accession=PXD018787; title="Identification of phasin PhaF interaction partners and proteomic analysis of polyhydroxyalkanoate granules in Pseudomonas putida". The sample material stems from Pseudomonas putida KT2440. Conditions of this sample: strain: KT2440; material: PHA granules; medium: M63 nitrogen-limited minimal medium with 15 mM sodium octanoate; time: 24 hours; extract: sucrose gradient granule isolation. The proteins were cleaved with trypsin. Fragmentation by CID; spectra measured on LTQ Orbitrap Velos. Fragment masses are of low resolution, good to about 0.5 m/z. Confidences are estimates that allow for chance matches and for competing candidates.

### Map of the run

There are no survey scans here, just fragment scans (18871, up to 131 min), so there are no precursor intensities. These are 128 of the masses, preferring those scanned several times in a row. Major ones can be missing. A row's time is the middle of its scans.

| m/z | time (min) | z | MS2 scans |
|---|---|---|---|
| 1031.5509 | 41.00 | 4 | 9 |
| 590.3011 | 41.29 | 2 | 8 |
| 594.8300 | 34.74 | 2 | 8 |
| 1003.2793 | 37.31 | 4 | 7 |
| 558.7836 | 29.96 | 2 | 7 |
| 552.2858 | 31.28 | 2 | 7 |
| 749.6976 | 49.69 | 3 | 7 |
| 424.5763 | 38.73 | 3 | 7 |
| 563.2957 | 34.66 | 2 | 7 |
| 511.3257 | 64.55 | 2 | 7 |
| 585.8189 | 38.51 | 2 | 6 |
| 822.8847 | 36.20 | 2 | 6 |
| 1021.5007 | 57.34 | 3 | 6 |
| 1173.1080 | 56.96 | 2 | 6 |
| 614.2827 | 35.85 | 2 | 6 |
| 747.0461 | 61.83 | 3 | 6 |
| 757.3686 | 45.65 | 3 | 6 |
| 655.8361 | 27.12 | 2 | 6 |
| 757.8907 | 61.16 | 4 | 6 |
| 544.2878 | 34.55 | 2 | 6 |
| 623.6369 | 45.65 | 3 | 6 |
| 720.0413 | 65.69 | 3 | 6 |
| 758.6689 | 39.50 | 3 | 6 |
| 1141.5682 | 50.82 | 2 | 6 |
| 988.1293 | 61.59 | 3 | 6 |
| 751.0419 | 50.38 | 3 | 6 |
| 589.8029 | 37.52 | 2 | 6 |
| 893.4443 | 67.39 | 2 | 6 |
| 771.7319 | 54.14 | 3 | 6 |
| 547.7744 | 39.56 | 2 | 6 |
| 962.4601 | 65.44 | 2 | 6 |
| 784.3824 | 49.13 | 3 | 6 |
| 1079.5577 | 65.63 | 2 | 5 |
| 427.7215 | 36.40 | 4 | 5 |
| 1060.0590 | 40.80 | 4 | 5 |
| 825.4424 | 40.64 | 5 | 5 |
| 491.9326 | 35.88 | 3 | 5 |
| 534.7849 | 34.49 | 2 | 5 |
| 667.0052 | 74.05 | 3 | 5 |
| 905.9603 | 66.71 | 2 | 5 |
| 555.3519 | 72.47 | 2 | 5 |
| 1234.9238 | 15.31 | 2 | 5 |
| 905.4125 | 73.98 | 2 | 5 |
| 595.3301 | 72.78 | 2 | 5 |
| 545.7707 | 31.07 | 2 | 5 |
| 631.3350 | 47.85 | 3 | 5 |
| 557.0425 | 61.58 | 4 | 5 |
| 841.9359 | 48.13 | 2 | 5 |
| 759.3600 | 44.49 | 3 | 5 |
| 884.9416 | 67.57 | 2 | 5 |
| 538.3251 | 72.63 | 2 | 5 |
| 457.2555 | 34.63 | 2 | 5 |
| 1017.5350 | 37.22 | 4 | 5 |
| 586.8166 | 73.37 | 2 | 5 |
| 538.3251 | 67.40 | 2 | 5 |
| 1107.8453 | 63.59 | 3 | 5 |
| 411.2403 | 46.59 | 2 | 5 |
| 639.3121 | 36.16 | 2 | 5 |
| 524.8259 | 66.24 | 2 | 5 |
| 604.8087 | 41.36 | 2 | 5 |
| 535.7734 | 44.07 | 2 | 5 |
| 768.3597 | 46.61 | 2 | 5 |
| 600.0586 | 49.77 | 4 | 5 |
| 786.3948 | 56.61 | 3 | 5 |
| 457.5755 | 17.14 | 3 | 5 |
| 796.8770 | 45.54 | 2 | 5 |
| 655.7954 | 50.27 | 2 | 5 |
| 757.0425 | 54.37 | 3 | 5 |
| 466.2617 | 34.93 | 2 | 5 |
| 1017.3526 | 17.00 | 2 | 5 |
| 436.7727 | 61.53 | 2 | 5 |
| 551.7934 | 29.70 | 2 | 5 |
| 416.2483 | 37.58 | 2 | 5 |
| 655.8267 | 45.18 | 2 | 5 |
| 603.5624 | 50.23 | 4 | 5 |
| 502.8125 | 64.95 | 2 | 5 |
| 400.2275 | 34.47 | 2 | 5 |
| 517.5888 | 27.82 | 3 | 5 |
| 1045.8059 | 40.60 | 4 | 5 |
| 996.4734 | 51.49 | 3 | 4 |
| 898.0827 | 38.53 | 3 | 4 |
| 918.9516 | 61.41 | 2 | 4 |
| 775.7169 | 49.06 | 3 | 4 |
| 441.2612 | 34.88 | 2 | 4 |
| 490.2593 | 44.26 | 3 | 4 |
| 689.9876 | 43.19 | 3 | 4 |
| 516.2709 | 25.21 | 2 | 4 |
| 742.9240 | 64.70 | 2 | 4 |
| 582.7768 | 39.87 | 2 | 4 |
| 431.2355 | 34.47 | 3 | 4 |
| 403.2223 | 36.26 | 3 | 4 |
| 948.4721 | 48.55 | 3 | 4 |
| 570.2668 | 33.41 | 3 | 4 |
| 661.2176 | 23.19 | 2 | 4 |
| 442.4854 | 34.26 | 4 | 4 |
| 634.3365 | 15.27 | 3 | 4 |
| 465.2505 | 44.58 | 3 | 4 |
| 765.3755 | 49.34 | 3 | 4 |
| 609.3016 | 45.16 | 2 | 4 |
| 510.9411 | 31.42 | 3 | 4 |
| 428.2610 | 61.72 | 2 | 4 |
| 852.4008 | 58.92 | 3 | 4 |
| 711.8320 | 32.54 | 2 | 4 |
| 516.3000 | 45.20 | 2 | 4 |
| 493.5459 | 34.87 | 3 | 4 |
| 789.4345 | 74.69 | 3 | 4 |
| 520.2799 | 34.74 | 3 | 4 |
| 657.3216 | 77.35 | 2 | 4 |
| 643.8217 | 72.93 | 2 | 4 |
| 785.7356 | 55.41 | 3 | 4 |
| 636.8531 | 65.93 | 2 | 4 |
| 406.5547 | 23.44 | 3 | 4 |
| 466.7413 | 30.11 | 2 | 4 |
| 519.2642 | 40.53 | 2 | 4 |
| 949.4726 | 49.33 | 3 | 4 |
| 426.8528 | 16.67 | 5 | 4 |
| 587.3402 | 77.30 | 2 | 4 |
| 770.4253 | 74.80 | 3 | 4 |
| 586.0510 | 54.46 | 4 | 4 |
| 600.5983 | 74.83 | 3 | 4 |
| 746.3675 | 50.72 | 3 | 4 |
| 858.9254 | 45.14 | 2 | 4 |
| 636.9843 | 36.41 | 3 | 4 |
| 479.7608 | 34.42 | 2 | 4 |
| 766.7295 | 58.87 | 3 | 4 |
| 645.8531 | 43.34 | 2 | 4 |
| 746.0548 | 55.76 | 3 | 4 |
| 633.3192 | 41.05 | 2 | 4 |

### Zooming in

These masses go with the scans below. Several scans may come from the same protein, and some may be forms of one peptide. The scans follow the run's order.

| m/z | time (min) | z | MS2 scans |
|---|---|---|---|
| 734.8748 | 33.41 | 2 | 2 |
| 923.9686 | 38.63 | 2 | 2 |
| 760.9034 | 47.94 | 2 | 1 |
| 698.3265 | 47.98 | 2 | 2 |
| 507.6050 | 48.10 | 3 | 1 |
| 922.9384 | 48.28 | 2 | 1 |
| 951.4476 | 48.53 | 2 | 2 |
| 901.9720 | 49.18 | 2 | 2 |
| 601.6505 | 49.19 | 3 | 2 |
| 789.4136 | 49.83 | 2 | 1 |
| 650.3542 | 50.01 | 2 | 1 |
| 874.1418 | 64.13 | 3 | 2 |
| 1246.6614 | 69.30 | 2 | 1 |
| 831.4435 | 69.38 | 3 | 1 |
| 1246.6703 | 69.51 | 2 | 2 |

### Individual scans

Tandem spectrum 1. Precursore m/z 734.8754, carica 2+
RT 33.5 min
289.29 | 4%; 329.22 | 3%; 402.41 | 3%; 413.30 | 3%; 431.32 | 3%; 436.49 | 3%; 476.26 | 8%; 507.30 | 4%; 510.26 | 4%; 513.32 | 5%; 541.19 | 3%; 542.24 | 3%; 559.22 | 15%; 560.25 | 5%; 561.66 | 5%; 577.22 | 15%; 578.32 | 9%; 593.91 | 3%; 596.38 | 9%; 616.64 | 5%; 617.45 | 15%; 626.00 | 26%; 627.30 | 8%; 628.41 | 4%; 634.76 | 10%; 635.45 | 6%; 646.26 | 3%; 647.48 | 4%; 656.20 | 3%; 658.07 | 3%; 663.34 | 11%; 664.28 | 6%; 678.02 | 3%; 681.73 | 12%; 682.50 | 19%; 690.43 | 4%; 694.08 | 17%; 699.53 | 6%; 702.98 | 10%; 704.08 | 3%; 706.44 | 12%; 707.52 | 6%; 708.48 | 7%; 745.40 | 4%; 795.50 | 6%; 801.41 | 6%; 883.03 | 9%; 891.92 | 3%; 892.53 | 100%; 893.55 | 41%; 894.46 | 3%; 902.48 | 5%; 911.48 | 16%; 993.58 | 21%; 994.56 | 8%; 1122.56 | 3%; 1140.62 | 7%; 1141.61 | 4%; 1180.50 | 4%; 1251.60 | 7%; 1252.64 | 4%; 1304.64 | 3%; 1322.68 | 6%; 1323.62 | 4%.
Marked peaks: y3 289.29 | b3 329.22 | y4 402.41 | b4 476.26 | y5-NH3 513.32 | b5-H2O 559.22 | b5 577.22 | y12-H2O^2+ 626.00 | y6 627.30 | y6 M+1 628.41 | y12^2+ 634.76 | a6 646.26 | b6-H2O 656.20 | y13^2+ 699.53 | y7-H2O 706.44 | y7-H2O M+1 707.52 | b7 745.40 | y8 795.50 | y9 892.53 | y9 M+1 893.55 | a9 911.48 | y10 993.58 | y10 M+1 994.56 | y11-H2O 1122.56 | y11 1140.62 | y11 M+1 1141.61 | b11 1180.50 | b13-H2O 1304.64 | b13 1322.68 | b13 M+1 1323.62
Candidate sequences: {"AEQM[Oxidation]TPAPPQLAAK": 0.99}

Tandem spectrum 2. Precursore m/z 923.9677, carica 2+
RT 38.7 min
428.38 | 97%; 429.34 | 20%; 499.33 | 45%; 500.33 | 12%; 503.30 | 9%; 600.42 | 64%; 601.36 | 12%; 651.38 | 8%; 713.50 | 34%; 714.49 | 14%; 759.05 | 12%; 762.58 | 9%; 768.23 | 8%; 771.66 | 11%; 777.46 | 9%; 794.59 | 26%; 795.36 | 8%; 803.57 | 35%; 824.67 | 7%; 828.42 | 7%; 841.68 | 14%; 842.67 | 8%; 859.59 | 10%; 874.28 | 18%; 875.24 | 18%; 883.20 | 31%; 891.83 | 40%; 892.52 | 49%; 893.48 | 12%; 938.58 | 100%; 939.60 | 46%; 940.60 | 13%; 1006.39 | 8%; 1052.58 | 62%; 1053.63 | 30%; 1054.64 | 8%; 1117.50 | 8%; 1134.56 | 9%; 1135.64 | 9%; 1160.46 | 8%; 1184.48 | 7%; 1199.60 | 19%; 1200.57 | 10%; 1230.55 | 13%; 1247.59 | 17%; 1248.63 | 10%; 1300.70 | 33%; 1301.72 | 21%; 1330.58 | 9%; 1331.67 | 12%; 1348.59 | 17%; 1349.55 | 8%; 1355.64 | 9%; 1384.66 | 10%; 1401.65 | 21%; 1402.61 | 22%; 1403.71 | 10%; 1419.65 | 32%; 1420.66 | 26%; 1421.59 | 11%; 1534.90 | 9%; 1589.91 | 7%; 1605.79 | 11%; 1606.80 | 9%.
Marked peaks: y4 428.38 | y4 M+1 429.34 | y5 499.33 | y5 M+1 500.33 | y6 600.42 | y6 M+1 601.36 | y7 713.50 | y7 M+1 714.49 | b7-H2O 777.46 | y15-H2O^2+ 794.59 | b7 795.36 | y15^2+ 803.57 | y9 938.58 | y9 M+1 939.60 | b9 1006.39 | y10 1052.58 | y10 M+1 1053.63 | b10-NH3 1117.50 | b10 1134.56 | y11 1199.60 | y11 M+1 1200.57 | b11-NH3 1230.55 | b11 1247.59 | b11 M+1 1248.63 | y12 1300.70 | y12 M+1 1301.72 | b12-H2O 1330.58 | b12-NH3 1331.67 | b12 1348.59 | b12 M+1 1349.55 | b13-H2O 1401.65 | b13-NH3 1402.61 | b13-NH3 M+1 1403.71 | b13 1419.65 | b13 M+1 1420.66 | y14 1534.90 | y15 1605.79 | y15 M+1 1606.80
Candidate sequences: {"LQASM[Oxidation]TM[Oxidation]NPQLTAPIAK": 0.99}

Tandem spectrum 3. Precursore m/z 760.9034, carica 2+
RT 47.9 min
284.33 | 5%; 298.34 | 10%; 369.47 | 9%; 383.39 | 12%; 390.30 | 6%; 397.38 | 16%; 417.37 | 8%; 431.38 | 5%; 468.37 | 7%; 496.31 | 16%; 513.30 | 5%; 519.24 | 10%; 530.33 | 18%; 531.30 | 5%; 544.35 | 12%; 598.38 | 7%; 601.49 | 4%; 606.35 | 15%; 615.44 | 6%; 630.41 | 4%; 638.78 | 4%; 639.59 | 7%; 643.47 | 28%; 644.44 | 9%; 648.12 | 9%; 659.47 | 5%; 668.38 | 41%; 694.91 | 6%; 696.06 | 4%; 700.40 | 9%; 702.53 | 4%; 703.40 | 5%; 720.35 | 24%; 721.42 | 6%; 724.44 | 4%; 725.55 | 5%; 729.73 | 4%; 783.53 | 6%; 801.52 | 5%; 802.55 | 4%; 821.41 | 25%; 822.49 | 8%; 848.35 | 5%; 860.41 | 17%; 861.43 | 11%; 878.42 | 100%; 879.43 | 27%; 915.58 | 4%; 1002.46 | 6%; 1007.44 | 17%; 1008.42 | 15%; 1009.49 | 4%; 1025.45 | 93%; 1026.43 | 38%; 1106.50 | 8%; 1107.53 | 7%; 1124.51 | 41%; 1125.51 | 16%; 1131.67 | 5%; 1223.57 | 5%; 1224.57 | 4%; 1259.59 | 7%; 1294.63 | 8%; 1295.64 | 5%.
Marked peaks: b3 298.34 | y3 390.30 | b4 397.38 | a5 468.37 | b5 496.31 | y9^2+ 513.30 | y4 519.24 | y5 606.35 | a6 615.44 | b6 643.47 | b6 M+1 644.44 | y12^2+ 648.12 | b7 700.40 | y6-NH3 703.40 | y6 720.35 | y6 M+1 721.42 | b8-H2O 783.53 | b8 801.52 | y7 821.41 | y7 M+1 822.49 | y8-H2O 860.41 | y8 878.42 | y8 M+1 879.43 | b9 915.58 | b10 1002.46 | y9-H2O 1007.44 | y9 1025.45 | y9 M+1 1026.43 | y10-H2O 1106.50 | y10 1124.51 | y10 M+1 1125.51 | b11 1131.67 | y11 1223.57 | y11 M+1 1224.57 | b12 1259.59 | y12 1294.63 | y12 M+1 1295.64
Candidate sequences: {"LIAVVFGTNSEQSR": 0.99}

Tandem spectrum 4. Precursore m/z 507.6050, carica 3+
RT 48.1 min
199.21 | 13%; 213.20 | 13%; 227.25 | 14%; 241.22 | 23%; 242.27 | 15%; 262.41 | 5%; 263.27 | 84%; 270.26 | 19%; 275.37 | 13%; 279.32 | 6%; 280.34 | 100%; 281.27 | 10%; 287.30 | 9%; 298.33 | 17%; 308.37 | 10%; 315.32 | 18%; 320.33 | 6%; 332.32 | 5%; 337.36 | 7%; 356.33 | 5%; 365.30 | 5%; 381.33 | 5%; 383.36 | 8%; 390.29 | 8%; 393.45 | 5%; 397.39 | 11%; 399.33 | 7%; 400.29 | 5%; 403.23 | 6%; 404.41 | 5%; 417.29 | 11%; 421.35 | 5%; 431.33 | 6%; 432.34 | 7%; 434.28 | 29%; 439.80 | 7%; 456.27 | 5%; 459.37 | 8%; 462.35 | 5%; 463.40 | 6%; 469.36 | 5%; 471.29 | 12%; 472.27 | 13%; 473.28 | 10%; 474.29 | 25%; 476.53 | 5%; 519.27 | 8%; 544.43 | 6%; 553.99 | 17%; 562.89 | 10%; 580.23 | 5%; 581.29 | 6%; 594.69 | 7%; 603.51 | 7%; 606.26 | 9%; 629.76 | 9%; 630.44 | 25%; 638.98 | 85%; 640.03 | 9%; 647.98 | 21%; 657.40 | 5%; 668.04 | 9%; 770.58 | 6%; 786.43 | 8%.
The same neutral mass as scan 3, at another charge and at about the same time. The peaks in common include scan 3's b3, b4, y3, y4, y5 and y12^2+.
Marked peaks: a2 or b4^2+ 199.21 | b2 227.25 | a3 270.26 | b3-H2O 280.34 | b3 298.33 | y3 390.29 | b4 397.39 | y8^2+ 439.80 | y4 519.27 | y10^2+ 562.89 | y5 606.26 | b12^2+ 630.44 | y12-H2O^2+ 638.98 | y12^2+ 647.98
Candidate sequences: {"LIAVVFGTNSEQSR": 0.99}

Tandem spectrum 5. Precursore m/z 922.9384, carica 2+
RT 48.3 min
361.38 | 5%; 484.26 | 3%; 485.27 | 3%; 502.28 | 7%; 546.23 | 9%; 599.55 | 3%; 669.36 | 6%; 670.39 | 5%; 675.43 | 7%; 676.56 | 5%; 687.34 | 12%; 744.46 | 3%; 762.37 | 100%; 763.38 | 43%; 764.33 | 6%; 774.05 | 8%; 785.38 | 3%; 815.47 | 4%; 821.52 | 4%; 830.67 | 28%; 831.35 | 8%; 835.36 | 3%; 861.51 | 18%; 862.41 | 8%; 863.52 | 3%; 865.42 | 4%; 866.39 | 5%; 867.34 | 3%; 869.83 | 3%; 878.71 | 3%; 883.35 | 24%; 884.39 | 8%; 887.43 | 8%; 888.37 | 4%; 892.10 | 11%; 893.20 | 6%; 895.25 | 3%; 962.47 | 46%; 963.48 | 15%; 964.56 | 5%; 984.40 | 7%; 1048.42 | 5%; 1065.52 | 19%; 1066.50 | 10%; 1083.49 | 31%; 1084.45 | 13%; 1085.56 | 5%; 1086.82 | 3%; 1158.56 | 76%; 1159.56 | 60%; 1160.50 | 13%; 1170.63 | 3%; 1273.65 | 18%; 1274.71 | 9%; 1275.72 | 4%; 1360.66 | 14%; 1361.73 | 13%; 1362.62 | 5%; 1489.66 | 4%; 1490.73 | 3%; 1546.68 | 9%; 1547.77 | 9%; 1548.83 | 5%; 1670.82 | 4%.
Marked peaks: y2 361.38 | b5 485.27 | y4 546.23 | b7-H2O 669.36 | y5 675.43 | b7 687.34 | y6-H2O 744.46 | y6 762.37 | y6 M+1 763.38 | y14^2+ 774.05 | y15^2+ 830.67 | y7 861.51 | y7 M+1 862.41 | b9-H2O 865.42 | b9-NH3 866.39 | b9-NH3 M+1 867.34 | b9 883.35 | b9 M+1 884.39 | y8 962.47 | y8 M+1 963.48 | b10 984.40 | b11-H2O 1065.52 | b11 1083.49 | b11 M+1 1084.45 | y10 1158.56 | y10 M+1 1159.56 | b12 1170.63 | y11 1273.65 | y11 M+1 1274.71 | y12 1360.66 | y12 M+1 1361.73 | y13 1489.66 | y13 M+1 1490.73 | y14 1546.68 | y14 M+1 1547.77 | b16 1670.82
Candidate sequences: {"GQIGESDPVTVSENAWR": 0.99}

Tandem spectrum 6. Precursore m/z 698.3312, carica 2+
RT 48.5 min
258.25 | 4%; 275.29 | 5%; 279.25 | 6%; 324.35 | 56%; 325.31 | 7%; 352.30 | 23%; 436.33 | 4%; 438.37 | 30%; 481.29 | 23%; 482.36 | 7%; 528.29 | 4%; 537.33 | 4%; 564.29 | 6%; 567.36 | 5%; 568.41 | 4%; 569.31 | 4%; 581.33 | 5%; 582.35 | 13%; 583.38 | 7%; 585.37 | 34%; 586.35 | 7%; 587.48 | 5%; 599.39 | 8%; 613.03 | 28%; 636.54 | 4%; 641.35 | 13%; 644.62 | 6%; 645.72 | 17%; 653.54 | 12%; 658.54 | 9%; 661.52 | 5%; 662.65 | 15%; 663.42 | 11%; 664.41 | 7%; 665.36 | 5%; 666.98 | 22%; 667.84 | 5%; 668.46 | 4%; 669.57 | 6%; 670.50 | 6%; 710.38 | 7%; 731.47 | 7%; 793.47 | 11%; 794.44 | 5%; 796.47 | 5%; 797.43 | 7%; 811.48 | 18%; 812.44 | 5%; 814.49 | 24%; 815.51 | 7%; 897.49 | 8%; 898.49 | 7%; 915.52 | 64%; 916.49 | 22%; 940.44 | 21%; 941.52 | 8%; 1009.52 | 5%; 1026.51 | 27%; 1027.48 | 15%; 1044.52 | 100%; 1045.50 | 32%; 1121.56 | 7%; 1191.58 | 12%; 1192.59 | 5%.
Marked peaks: y2-NH3 258.25 | y2 275.29 | a2 324.35 | b2 352.30 | y3 438.37 | b3 481.29 | b3 M+1 482.36 | b4-H2O 564.29 | y4-H2O 567.36 | b4 582.35 | y4 585.37 | y4 M+1 586.35 | y5-H2O 668.46 | b5 710.38 | b6-H2O 793.47 | y6-H2O 796.47 | y6-NH3 797.43 | b6 811.48 | b6 M+1 812.44 | y6 814.49 | y6 M+1 815.51 | y7-H2O 897.49 | y7 915.52 | y7 M+1 916.49 | b7-H2O 940.44 | y8-H2O 1026.51 | y8-H2O M+1 1027.48 | y8 1044.52 | y8 M+1 1045.50 | b8 1121.56 | y9 1191.58 | y9 M+1 1192.59
Candidate sequences: {"[Carbamidomethyl]-FFETQTFYQK": 0.90}

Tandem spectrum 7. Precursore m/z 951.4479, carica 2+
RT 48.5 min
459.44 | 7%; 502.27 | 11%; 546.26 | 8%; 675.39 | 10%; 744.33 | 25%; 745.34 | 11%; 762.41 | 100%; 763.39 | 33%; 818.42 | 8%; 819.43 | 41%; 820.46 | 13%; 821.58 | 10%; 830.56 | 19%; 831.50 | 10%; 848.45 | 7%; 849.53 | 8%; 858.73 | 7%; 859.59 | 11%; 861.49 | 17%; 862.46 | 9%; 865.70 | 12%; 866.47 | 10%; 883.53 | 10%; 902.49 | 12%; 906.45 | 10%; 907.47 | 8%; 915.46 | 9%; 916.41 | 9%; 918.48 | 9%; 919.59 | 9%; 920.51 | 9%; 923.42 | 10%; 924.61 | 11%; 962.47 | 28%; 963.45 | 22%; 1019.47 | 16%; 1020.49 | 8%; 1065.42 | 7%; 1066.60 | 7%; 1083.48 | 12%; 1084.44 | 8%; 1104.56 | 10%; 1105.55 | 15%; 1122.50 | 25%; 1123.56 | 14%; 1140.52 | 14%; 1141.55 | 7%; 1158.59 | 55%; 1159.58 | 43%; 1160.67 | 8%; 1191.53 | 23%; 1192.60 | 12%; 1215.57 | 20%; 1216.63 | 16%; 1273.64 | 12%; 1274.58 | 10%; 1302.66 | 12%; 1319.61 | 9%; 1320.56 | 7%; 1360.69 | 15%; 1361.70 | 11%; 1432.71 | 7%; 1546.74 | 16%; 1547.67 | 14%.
Against scan 5, this peptide measures about 57.02 Da heavier. Shared peaks include scan 5's y6, y7, y8, y10, y11, y12, y14 and y15^2+. Moved by the same mass: scan 5's b7 to 744.33, b11 to 1140.52.
Marked peaks: y4 546.26 | y5 675.39 | b7 744.33 | y6 762.41 | y6 M+1 763.39 | y15^2+ 830.56 | y7 861.49 | y7 M+1 862.46 | b9-NH3 923.42 | y8 962.47 | b11-H2O 1122.50 | b11 1140.52 | y10 1158.59 | y10 M+1 1159.58 | y11 1273.64 | y11 M+1 1274.58 | y12 1360.69 | y12 M+1 1361.70 | y14 1546.74 | y14 M+1 1547.67
Candidate sequences: {"[Carbamidomethyl]-GQIGESDPVTVSENAWR": 0.60, "GQIGE[Carbamidomethyl]SDPVTVSENAWR": 0.05, "another sequence or form": 0.35}

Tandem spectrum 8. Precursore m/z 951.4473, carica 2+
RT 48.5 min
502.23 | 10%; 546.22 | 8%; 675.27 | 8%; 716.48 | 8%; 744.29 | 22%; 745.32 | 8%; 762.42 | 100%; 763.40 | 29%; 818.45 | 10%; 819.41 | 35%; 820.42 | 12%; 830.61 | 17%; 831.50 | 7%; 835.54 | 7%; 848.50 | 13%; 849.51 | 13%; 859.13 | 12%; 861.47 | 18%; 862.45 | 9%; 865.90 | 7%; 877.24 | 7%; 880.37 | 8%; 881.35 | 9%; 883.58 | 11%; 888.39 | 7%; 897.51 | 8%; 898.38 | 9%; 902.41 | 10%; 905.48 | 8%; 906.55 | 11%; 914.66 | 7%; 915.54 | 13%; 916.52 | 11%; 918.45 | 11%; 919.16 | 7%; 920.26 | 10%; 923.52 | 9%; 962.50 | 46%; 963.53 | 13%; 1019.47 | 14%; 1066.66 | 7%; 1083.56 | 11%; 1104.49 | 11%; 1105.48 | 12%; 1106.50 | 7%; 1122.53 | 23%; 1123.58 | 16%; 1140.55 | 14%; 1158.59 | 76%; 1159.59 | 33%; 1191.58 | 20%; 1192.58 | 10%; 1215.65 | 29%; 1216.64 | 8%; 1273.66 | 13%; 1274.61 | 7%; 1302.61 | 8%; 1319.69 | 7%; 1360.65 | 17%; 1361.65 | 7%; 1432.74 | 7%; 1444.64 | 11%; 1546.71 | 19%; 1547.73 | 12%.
Against scan 5, this peptide measures about 57.02 Da heavier. Recurring here: scan 5's y6, y7, y8, y10, y11, y12, y14 and y15^2+. Moved by the same mass: scan 5's b7 to 744.29, b11 to 1140.55.
Marked peaks: y4 546.22 | y5 675.27 | b7 744.29 | y6 762.42 | y6 M+1 763.40 | y15^2+ 830.61 | y7 861.47 | y7 M+1 862.45 | y8 962.50 | y8 M+1 963.53 | b11-H2O 1122.53 | b11-H2O M+1 1123.58 | b11 1140.55 | y10 1158.59 | y10 M+1 1159.59 | y11 1273.66 | y11 M+1 1274.61 | y12 1360.65 | y12 M+1 1361.65 | y14 1546.71 | y14 M+1 1547.73
Candidate sequences: {"[Carbamidomethyl]-GQIGESDPVTVSENAWR": 0.50, "GQIGE[Carbamidomethyl]SDPVTVSENAWR": 0.15, "another sequence or form": 0.35}

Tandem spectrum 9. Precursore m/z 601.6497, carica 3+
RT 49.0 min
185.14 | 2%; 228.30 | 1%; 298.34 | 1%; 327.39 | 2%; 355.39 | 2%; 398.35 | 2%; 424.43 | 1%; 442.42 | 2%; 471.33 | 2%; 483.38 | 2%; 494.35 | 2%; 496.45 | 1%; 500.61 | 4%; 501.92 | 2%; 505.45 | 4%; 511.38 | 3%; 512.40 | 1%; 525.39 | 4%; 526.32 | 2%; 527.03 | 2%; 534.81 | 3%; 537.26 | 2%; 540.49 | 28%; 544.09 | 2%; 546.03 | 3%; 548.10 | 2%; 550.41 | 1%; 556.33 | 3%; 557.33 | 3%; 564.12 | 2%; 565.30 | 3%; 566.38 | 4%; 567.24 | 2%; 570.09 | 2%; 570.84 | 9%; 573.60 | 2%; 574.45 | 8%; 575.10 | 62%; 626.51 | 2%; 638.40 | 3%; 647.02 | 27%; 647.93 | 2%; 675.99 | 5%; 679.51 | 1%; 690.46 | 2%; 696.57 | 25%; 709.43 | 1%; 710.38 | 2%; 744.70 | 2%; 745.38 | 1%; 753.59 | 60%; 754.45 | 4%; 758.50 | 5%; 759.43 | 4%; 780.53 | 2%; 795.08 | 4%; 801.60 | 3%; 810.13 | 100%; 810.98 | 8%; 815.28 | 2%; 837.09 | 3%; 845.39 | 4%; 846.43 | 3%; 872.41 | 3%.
Marked peaks: y8^2+ 505.45 | b5 511.38 | y4 525.39 | y4 M+1 526.32 | y14^3+ or y9^2+ 540.49 | b11-H2O^2+ 574.45 | b11-NH3^2+ 575.10 | y5 638.40 | y11^2+ 647.02 | y12^2+ 696.57 | y13^2+ 753.59 | y14^2+ 810.13 | y7 872.41
Candidate sequences: {"AIINVDPAHYAIYSQK": 0.99}

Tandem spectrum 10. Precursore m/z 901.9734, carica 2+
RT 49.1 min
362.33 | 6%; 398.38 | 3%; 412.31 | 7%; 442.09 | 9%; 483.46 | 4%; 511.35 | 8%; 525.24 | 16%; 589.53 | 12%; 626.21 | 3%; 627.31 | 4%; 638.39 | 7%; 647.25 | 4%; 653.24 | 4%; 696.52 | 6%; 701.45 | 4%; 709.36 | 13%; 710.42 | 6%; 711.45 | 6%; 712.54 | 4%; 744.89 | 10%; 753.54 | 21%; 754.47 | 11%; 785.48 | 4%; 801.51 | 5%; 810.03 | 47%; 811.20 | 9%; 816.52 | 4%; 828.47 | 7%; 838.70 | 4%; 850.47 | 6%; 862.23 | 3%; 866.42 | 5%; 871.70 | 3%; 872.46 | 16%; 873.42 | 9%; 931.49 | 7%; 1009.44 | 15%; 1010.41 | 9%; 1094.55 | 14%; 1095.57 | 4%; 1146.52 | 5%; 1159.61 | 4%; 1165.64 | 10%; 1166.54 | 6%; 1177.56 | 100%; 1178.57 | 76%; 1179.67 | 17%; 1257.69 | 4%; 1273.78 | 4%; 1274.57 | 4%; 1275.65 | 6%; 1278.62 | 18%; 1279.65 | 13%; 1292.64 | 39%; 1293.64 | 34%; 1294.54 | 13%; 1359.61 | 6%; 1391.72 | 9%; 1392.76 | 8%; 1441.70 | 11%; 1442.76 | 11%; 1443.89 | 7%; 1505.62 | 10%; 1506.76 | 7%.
The same neutral mass as scan 9, at another charge and at about the same time. Shared peaks include that scan's b5, y4, y5, y7, y12^2+, y13^2+ and y14^2+.
Marked peaks: b4 412.31 | b5 511.35 | y4 525.24 | y10^2+ 589.53 | b6 626.21 | y5 638.39 | y12^2+ 696.52 | y6 709.36 | y6 M+1 710.42 | y13^2+ 753.54 | y14^2+ 810.03 | y15^2+ 866.42 | y7 872.46 | y7 M+1 873.42 | b9 931.49 | y8 1009.44 | y8 M+1 1010.41 | b10 1094.55 | b10 M+1 1095.57 | y10-H2O 1159.61 | b11 1165.64 | b11 M+1 1166.54 | y10 1177.56 | y10 M+1 1178.57 | y11-NH3 1275.65 | b12 1278.62 | b12 M+1 1279.65 | y11 1292.64 | y11 M+1 1293.64 | y12 1391.72 | y12 M+1 1392.76 | b13 1441.70 | b13 M+1 1442.76 | y13 1505.62 | y13 M+1 1506.76
Candidate sequences: {"AIINVDPAHYAIYSQK": 0.99}

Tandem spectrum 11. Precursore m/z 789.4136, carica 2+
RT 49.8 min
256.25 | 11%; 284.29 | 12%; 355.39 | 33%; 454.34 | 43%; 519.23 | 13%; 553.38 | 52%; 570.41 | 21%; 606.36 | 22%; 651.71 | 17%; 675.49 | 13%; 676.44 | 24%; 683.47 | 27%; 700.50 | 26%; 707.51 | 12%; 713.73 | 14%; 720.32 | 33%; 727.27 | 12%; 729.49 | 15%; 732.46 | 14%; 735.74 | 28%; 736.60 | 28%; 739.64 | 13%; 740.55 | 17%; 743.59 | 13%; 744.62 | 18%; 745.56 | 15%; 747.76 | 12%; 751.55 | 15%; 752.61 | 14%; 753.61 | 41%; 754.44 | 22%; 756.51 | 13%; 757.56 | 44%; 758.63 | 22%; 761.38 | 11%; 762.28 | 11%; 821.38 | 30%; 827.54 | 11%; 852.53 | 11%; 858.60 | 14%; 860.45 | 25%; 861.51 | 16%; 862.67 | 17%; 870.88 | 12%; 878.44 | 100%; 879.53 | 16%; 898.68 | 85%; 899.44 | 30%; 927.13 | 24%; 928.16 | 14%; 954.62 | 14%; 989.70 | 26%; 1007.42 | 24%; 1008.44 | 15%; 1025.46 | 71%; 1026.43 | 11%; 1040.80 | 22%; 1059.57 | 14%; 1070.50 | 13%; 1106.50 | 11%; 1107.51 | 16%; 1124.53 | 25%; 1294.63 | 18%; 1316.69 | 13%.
Relative to scan 4, the neutral mass is about 57.02 Da heavier. The peaks in common include scan 4's y4 and y5. Moved by the same mass: that scan's b2 to 284.29, b3 to 355.39, b4 to 454.34.
Marked peaks: a2 256.25 | b2 284.29 | b3 355.39 | b4 454.34 | y4 519.23 | b5 553.38 | y5 606.36 | b6 700.50 | y6 720.32 | a7 729.49 | b7 757.56 | b7 M+1 758.63 | y7 821.38 | b8 858.60 | y8-H2O 860.45 | y8-H2O M+1 861.51 | y8 878.44 | y8 M+1 879.53 | b9-H2O 954.62 | y9 1025.46 | y9 M+1 1026.43 | b10 1059.57 | y10-NH3 1107.51 | y10 1124.53 | y12 1294.63 | b12 1316.69
Candidate sequences: {"[Carbamidomethyl]-LIAVVFGTNSEQSR": 0.75, "another sequence or form": 0.25}

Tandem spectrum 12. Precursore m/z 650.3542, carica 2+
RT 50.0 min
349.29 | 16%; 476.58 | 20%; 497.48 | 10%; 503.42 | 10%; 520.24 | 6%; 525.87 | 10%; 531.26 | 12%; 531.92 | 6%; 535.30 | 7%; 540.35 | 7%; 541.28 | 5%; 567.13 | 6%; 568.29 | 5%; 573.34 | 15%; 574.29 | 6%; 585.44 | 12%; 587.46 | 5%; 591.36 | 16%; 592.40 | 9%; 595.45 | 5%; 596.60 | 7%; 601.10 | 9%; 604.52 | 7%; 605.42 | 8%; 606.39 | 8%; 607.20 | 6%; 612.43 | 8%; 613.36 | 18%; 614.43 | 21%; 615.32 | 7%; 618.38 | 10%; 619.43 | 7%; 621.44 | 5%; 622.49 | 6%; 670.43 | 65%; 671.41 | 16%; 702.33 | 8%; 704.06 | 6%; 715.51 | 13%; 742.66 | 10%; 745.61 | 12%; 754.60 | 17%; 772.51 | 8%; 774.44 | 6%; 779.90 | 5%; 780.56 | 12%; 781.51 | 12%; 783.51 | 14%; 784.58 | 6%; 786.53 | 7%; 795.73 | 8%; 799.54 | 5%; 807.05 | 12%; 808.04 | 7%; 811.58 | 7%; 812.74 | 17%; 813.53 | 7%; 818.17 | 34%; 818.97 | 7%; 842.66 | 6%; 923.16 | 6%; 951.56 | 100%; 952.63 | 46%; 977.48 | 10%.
Marked peaks: b3 349.29 | y9^2+ 476.58 | y10^2+ 540.35 | y5 573.34 | y5 M+1 574.29 | b6-H2O 612.43 | b6-NH3 613.36 | y6 670.43 | y6 M+1 671.41 | y7 783.51 | y7 M+1 784.58 | y9 951.56 | y9 M+1 952.63
Candidate sequences: {"YGQPALPDVLAR": 0.99}

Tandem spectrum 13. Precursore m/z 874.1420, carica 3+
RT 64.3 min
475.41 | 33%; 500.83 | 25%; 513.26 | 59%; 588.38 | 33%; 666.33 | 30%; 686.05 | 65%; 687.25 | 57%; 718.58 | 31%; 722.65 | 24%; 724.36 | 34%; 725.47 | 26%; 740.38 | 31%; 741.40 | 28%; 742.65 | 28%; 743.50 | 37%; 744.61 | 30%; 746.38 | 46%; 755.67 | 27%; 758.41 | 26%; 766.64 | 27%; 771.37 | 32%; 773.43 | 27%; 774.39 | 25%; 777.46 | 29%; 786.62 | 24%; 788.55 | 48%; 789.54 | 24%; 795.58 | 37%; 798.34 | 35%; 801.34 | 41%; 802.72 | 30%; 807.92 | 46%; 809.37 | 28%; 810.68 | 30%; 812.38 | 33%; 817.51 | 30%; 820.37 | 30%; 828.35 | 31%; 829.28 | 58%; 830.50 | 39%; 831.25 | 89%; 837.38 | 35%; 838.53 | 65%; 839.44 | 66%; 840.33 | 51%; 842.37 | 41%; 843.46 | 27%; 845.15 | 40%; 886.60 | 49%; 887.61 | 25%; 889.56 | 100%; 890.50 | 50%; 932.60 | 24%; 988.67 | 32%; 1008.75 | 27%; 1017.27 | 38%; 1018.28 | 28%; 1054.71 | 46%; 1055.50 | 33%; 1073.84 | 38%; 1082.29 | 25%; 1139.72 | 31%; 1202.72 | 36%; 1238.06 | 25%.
Marked peaks: y4 475.41 | b5 513.26 | y5 588.38 | y14^2+ 755.67 | b14^2+ 766.64 | y7 788.55 | y7 M+1 789.54 | b8 886.60 | b8 M+1 887.61 | y8 889.56 | y8 M+1 890.50 | y9 988.67 | b19^2+ 1017.27 | y19^2+ 1054.71 | b20^2+ 1073.84
Candidate sequences: {"KVTLAPLYPQFADSTVTTVIEQAK": 0.99}

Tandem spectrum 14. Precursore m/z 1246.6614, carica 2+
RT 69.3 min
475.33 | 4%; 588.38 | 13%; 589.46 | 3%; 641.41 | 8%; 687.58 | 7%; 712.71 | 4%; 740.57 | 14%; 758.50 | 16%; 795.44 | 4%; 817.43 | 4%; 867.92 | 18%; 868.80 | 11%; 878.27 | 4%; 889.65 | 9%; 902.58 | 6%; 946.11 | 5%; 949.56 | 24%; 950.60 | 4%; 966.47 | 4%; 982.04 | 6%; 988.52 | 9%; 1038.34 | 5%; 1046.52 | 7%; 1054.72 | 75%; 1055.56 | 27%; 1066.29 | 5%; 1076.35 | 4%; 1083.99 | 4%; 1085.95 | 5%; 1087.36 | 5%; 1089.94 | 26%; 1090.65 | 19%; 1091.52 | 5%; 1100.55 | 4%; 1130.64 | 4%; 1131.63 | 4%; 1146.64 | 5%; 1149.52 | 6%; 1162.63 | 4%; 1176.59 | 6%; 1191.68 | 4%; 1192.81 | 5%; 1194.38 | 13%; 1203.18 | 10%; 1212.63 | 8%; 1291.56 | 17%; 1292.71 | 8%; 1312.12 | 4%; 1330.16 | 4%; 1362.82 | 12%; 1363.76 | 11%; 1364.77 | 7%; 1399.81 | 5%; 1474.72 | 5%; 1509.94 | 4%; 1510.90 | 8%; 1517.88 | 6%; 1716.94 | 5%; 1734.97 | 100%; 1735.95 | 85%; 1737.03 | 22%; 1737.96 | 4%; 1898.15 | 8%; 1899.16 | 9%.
Relative to scan 13, the neutral mass is about 128.10 Da lighter. Shared peaks include that scan's y4, y5, y8, y9 and y19^2+. Shifted by that mass: scan 13's b8 to 758.50 (b7 here).
Marked peaks: y4 475.33 | y5 588.38 | y5 M+1 589.46 | y6 687.58 | b7-H2O 740.57 | b7 758.50 | y16^2+ 867.92 | y8 889.65 | y17^2+ 949.56 | b9-NH3 966.47 | y9 988.52 | y19^2+ 1054.72 | y10 or y20^2+ 1089.94 | b10 1130.64 | y21^2+ 1146.64 | y11 1176.59 | y12 1291.56 | y12 M+1 1292.71 | y13 1362.82 | y13 M+1 1363.76 | y14 1509.94 | y16-H2O 1716.94 | y16 1734.97 | y16 M+1 1735.95 | y17 1898.15 | y17 M+1 1899.16
Candidate sequences: {"VTLAPLYPQFADSTVTTVIEQAK": 0.99}

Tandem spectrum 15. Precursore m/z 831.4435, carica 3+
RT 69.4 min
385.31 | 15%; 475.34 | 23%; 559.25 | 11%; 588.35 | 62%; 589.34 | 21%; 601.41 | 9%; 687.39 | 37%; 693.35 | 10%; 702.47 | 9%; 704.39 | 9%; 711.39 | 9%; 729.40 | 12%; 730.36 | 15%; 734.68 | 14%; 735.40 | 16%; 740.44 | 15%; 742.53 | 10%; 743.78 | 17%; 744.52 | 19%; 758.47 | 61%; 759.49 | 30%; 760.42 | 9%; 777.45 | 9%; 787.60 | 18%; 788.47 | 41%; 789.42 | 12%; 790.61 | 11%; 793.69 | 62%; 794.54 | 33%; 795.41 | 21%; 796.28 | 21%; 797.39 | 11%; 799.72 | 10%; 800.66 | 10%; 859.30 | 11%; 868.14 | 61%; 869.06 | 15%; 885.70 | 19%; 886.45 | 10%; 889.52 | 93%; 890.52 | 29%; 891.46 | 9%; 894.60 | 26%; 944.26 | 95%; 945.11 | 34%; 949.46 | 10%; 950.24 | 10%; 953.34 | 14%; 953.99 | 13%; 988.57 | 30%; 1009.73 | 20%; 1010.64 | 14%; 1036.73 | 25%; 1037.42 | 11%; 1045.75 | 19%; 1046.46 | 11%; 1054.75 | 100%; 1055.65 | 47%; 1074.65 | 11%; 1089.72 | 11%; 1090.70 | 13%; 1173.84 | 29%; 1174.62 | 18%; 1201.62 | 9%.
Same neutral mass as scan 14, at another charge and at about the same time. Recurring here: scan 14's y4, y5, y6, y8, y9, y16^2+, y17^2+ and y19^2+.
Marked peaks: b4 385.31 | y4 475.34 | y5 588.35 | y5 M+1 589.34 | b11^2+ 601.41 | y6 687.39 | b13-H2O^2+ 693.35 | b13^2+ 702.47 | b7-H2O 740.44 | b7 758.47 | b7 M+1 759.49 | y7 788.47 | y7 M+1 789.42 | b15-H2O^2+ 793.69 | y16^2+ 868.14 | y8 889.52 | y8 M+1 890.52 | b17-H2O^2+ 894.60 | b18-H2O^2+ 944.26 | y17^2+ 949.46 | y9 988.57 | b19^2+ 1009.73 | y19^2+ 1054.75 | y10 1089.72 | b22^2+ 1173.84 | b11 1201.62
Candidate sequences: {"VTLAPLYPQFADSTVTTVIEQAK": 0.99}

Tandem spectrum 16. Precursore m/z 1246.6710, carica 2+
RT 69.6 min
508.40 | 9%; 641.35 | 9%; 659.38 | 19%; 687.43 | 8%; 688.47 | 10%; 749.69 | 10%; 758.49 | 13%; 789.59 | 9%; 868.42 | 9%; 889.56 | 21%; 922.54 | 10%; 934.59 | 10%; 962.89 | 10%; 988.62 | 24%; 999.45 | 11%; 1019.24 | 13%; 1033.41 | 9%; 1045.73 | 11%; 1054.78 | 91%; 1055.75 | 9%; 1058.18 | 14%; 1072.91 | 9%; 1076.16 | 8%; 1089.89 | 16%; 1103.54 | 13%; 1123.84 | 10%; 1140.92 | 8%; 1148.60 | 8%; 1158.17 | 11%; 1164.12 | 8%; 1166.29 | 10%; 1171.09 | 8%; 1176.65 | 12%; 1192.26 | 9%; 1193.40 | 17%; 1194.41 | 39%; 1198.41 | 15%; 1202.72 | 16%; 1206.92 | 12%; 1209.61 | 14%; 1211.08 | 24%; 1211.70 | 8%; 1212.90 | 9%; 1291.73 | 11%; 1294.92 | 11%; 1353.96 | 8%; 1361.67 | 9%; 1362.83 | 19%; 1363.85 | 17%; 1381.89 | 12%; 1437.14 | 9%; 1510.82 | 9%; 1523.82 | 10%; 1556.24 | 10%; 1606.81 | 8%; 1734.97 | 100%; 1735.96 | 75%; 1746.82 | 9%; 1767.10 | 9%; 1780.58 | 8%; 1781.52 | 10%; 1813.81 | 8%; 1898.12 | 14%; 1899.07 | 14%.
The same neutral mass as scan 15, at another charge and at about the same time. The peaks in common include scan 15's b7, y6, y8, y9 and y19^2+.
Marked peaks: y6 687.43 | b7 758.49 | y8 889.56 | y9 988.62 | y19^2+ 1054.78 | y11 1176.65 | y12 1291.73 | y13 1362.83 | y13 M+1 1363.85 | y16 1734.97 | y16 M+1 1735.96 | y17 1898.12 | y17 M+1 1899.07
Candidate sequences: {"VTLAPLYPQFADSTVTTVIEQAK": 0.90}

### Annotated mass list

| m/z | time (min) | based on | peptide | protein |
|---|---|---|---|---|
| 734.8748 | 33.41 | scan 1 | AEQM[Oxidation]TPAPPQLAAK | dacA |
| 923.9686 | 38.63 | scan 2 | LQASM[Oxidation]TM[Oxidation]NPQLTAPIAK | dacA |
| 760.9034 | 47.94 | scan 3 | LIAVVFGTNSEQSR | dacA |
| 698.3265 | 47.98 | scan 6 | [Carbamidomethyl]-FFETQTFYQK | dacA |
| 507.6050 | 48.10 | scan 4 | LIAVVFGTNSEQSR | dacA |
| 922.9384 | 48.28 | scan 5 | GQIGESDPVTVSENAWR | dacA |
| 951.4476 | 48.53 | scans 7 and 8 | [Carbamidomethyl]-GQIGESDPVTVSENAWR (uncertain) | dacA, if the peptide is right |
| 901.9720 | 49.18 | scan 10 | AIINVDPAHYAIYSQK | dacA |
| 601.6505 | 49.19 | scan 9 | AIINVDPAHYAIYSQK | dacA |
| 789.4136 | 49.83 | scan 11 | [Carbamidomethyl]-LIAVVFGTNSEQSR (uncertain) | dacA, if the peptide is right |
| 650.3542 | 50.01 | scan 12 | YGQPALPDVLAR | hemH |
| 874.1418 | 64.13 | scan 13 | KVTLAPLYPQFADSTVTTVIEQAK | hemH |
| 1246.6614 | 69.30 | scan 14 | VTLAPLYPQFADSTVTTVIEQAK | hemH |
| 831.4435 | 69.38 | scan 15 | VTLAPLYPQFADSTVTTVIEQAK | hemH |
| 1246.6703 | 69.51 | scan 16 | VTLAPLYPQFADSTVTTVIEQAK | hemH |

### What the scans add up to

- Scans 1, 2, 3, 4, 5, 6, 9 and 10: 6 peptides of serine-type D-Ala-D-Ala carboxypeptidase (dacA, Q88DM2). These scans cover residues 25-38, 81-97, 185-200, 248-261, 275-284 and 321-337 of its 386 residues. Scans 7, 8 and 11 may belong here too.
- Scans 12, 13, 14, 15 and 16: 3 peptides of Ferrochelatase (hemH, Q88PV4). These scans cover residues 99-110 and 118-141 of its 338 residues.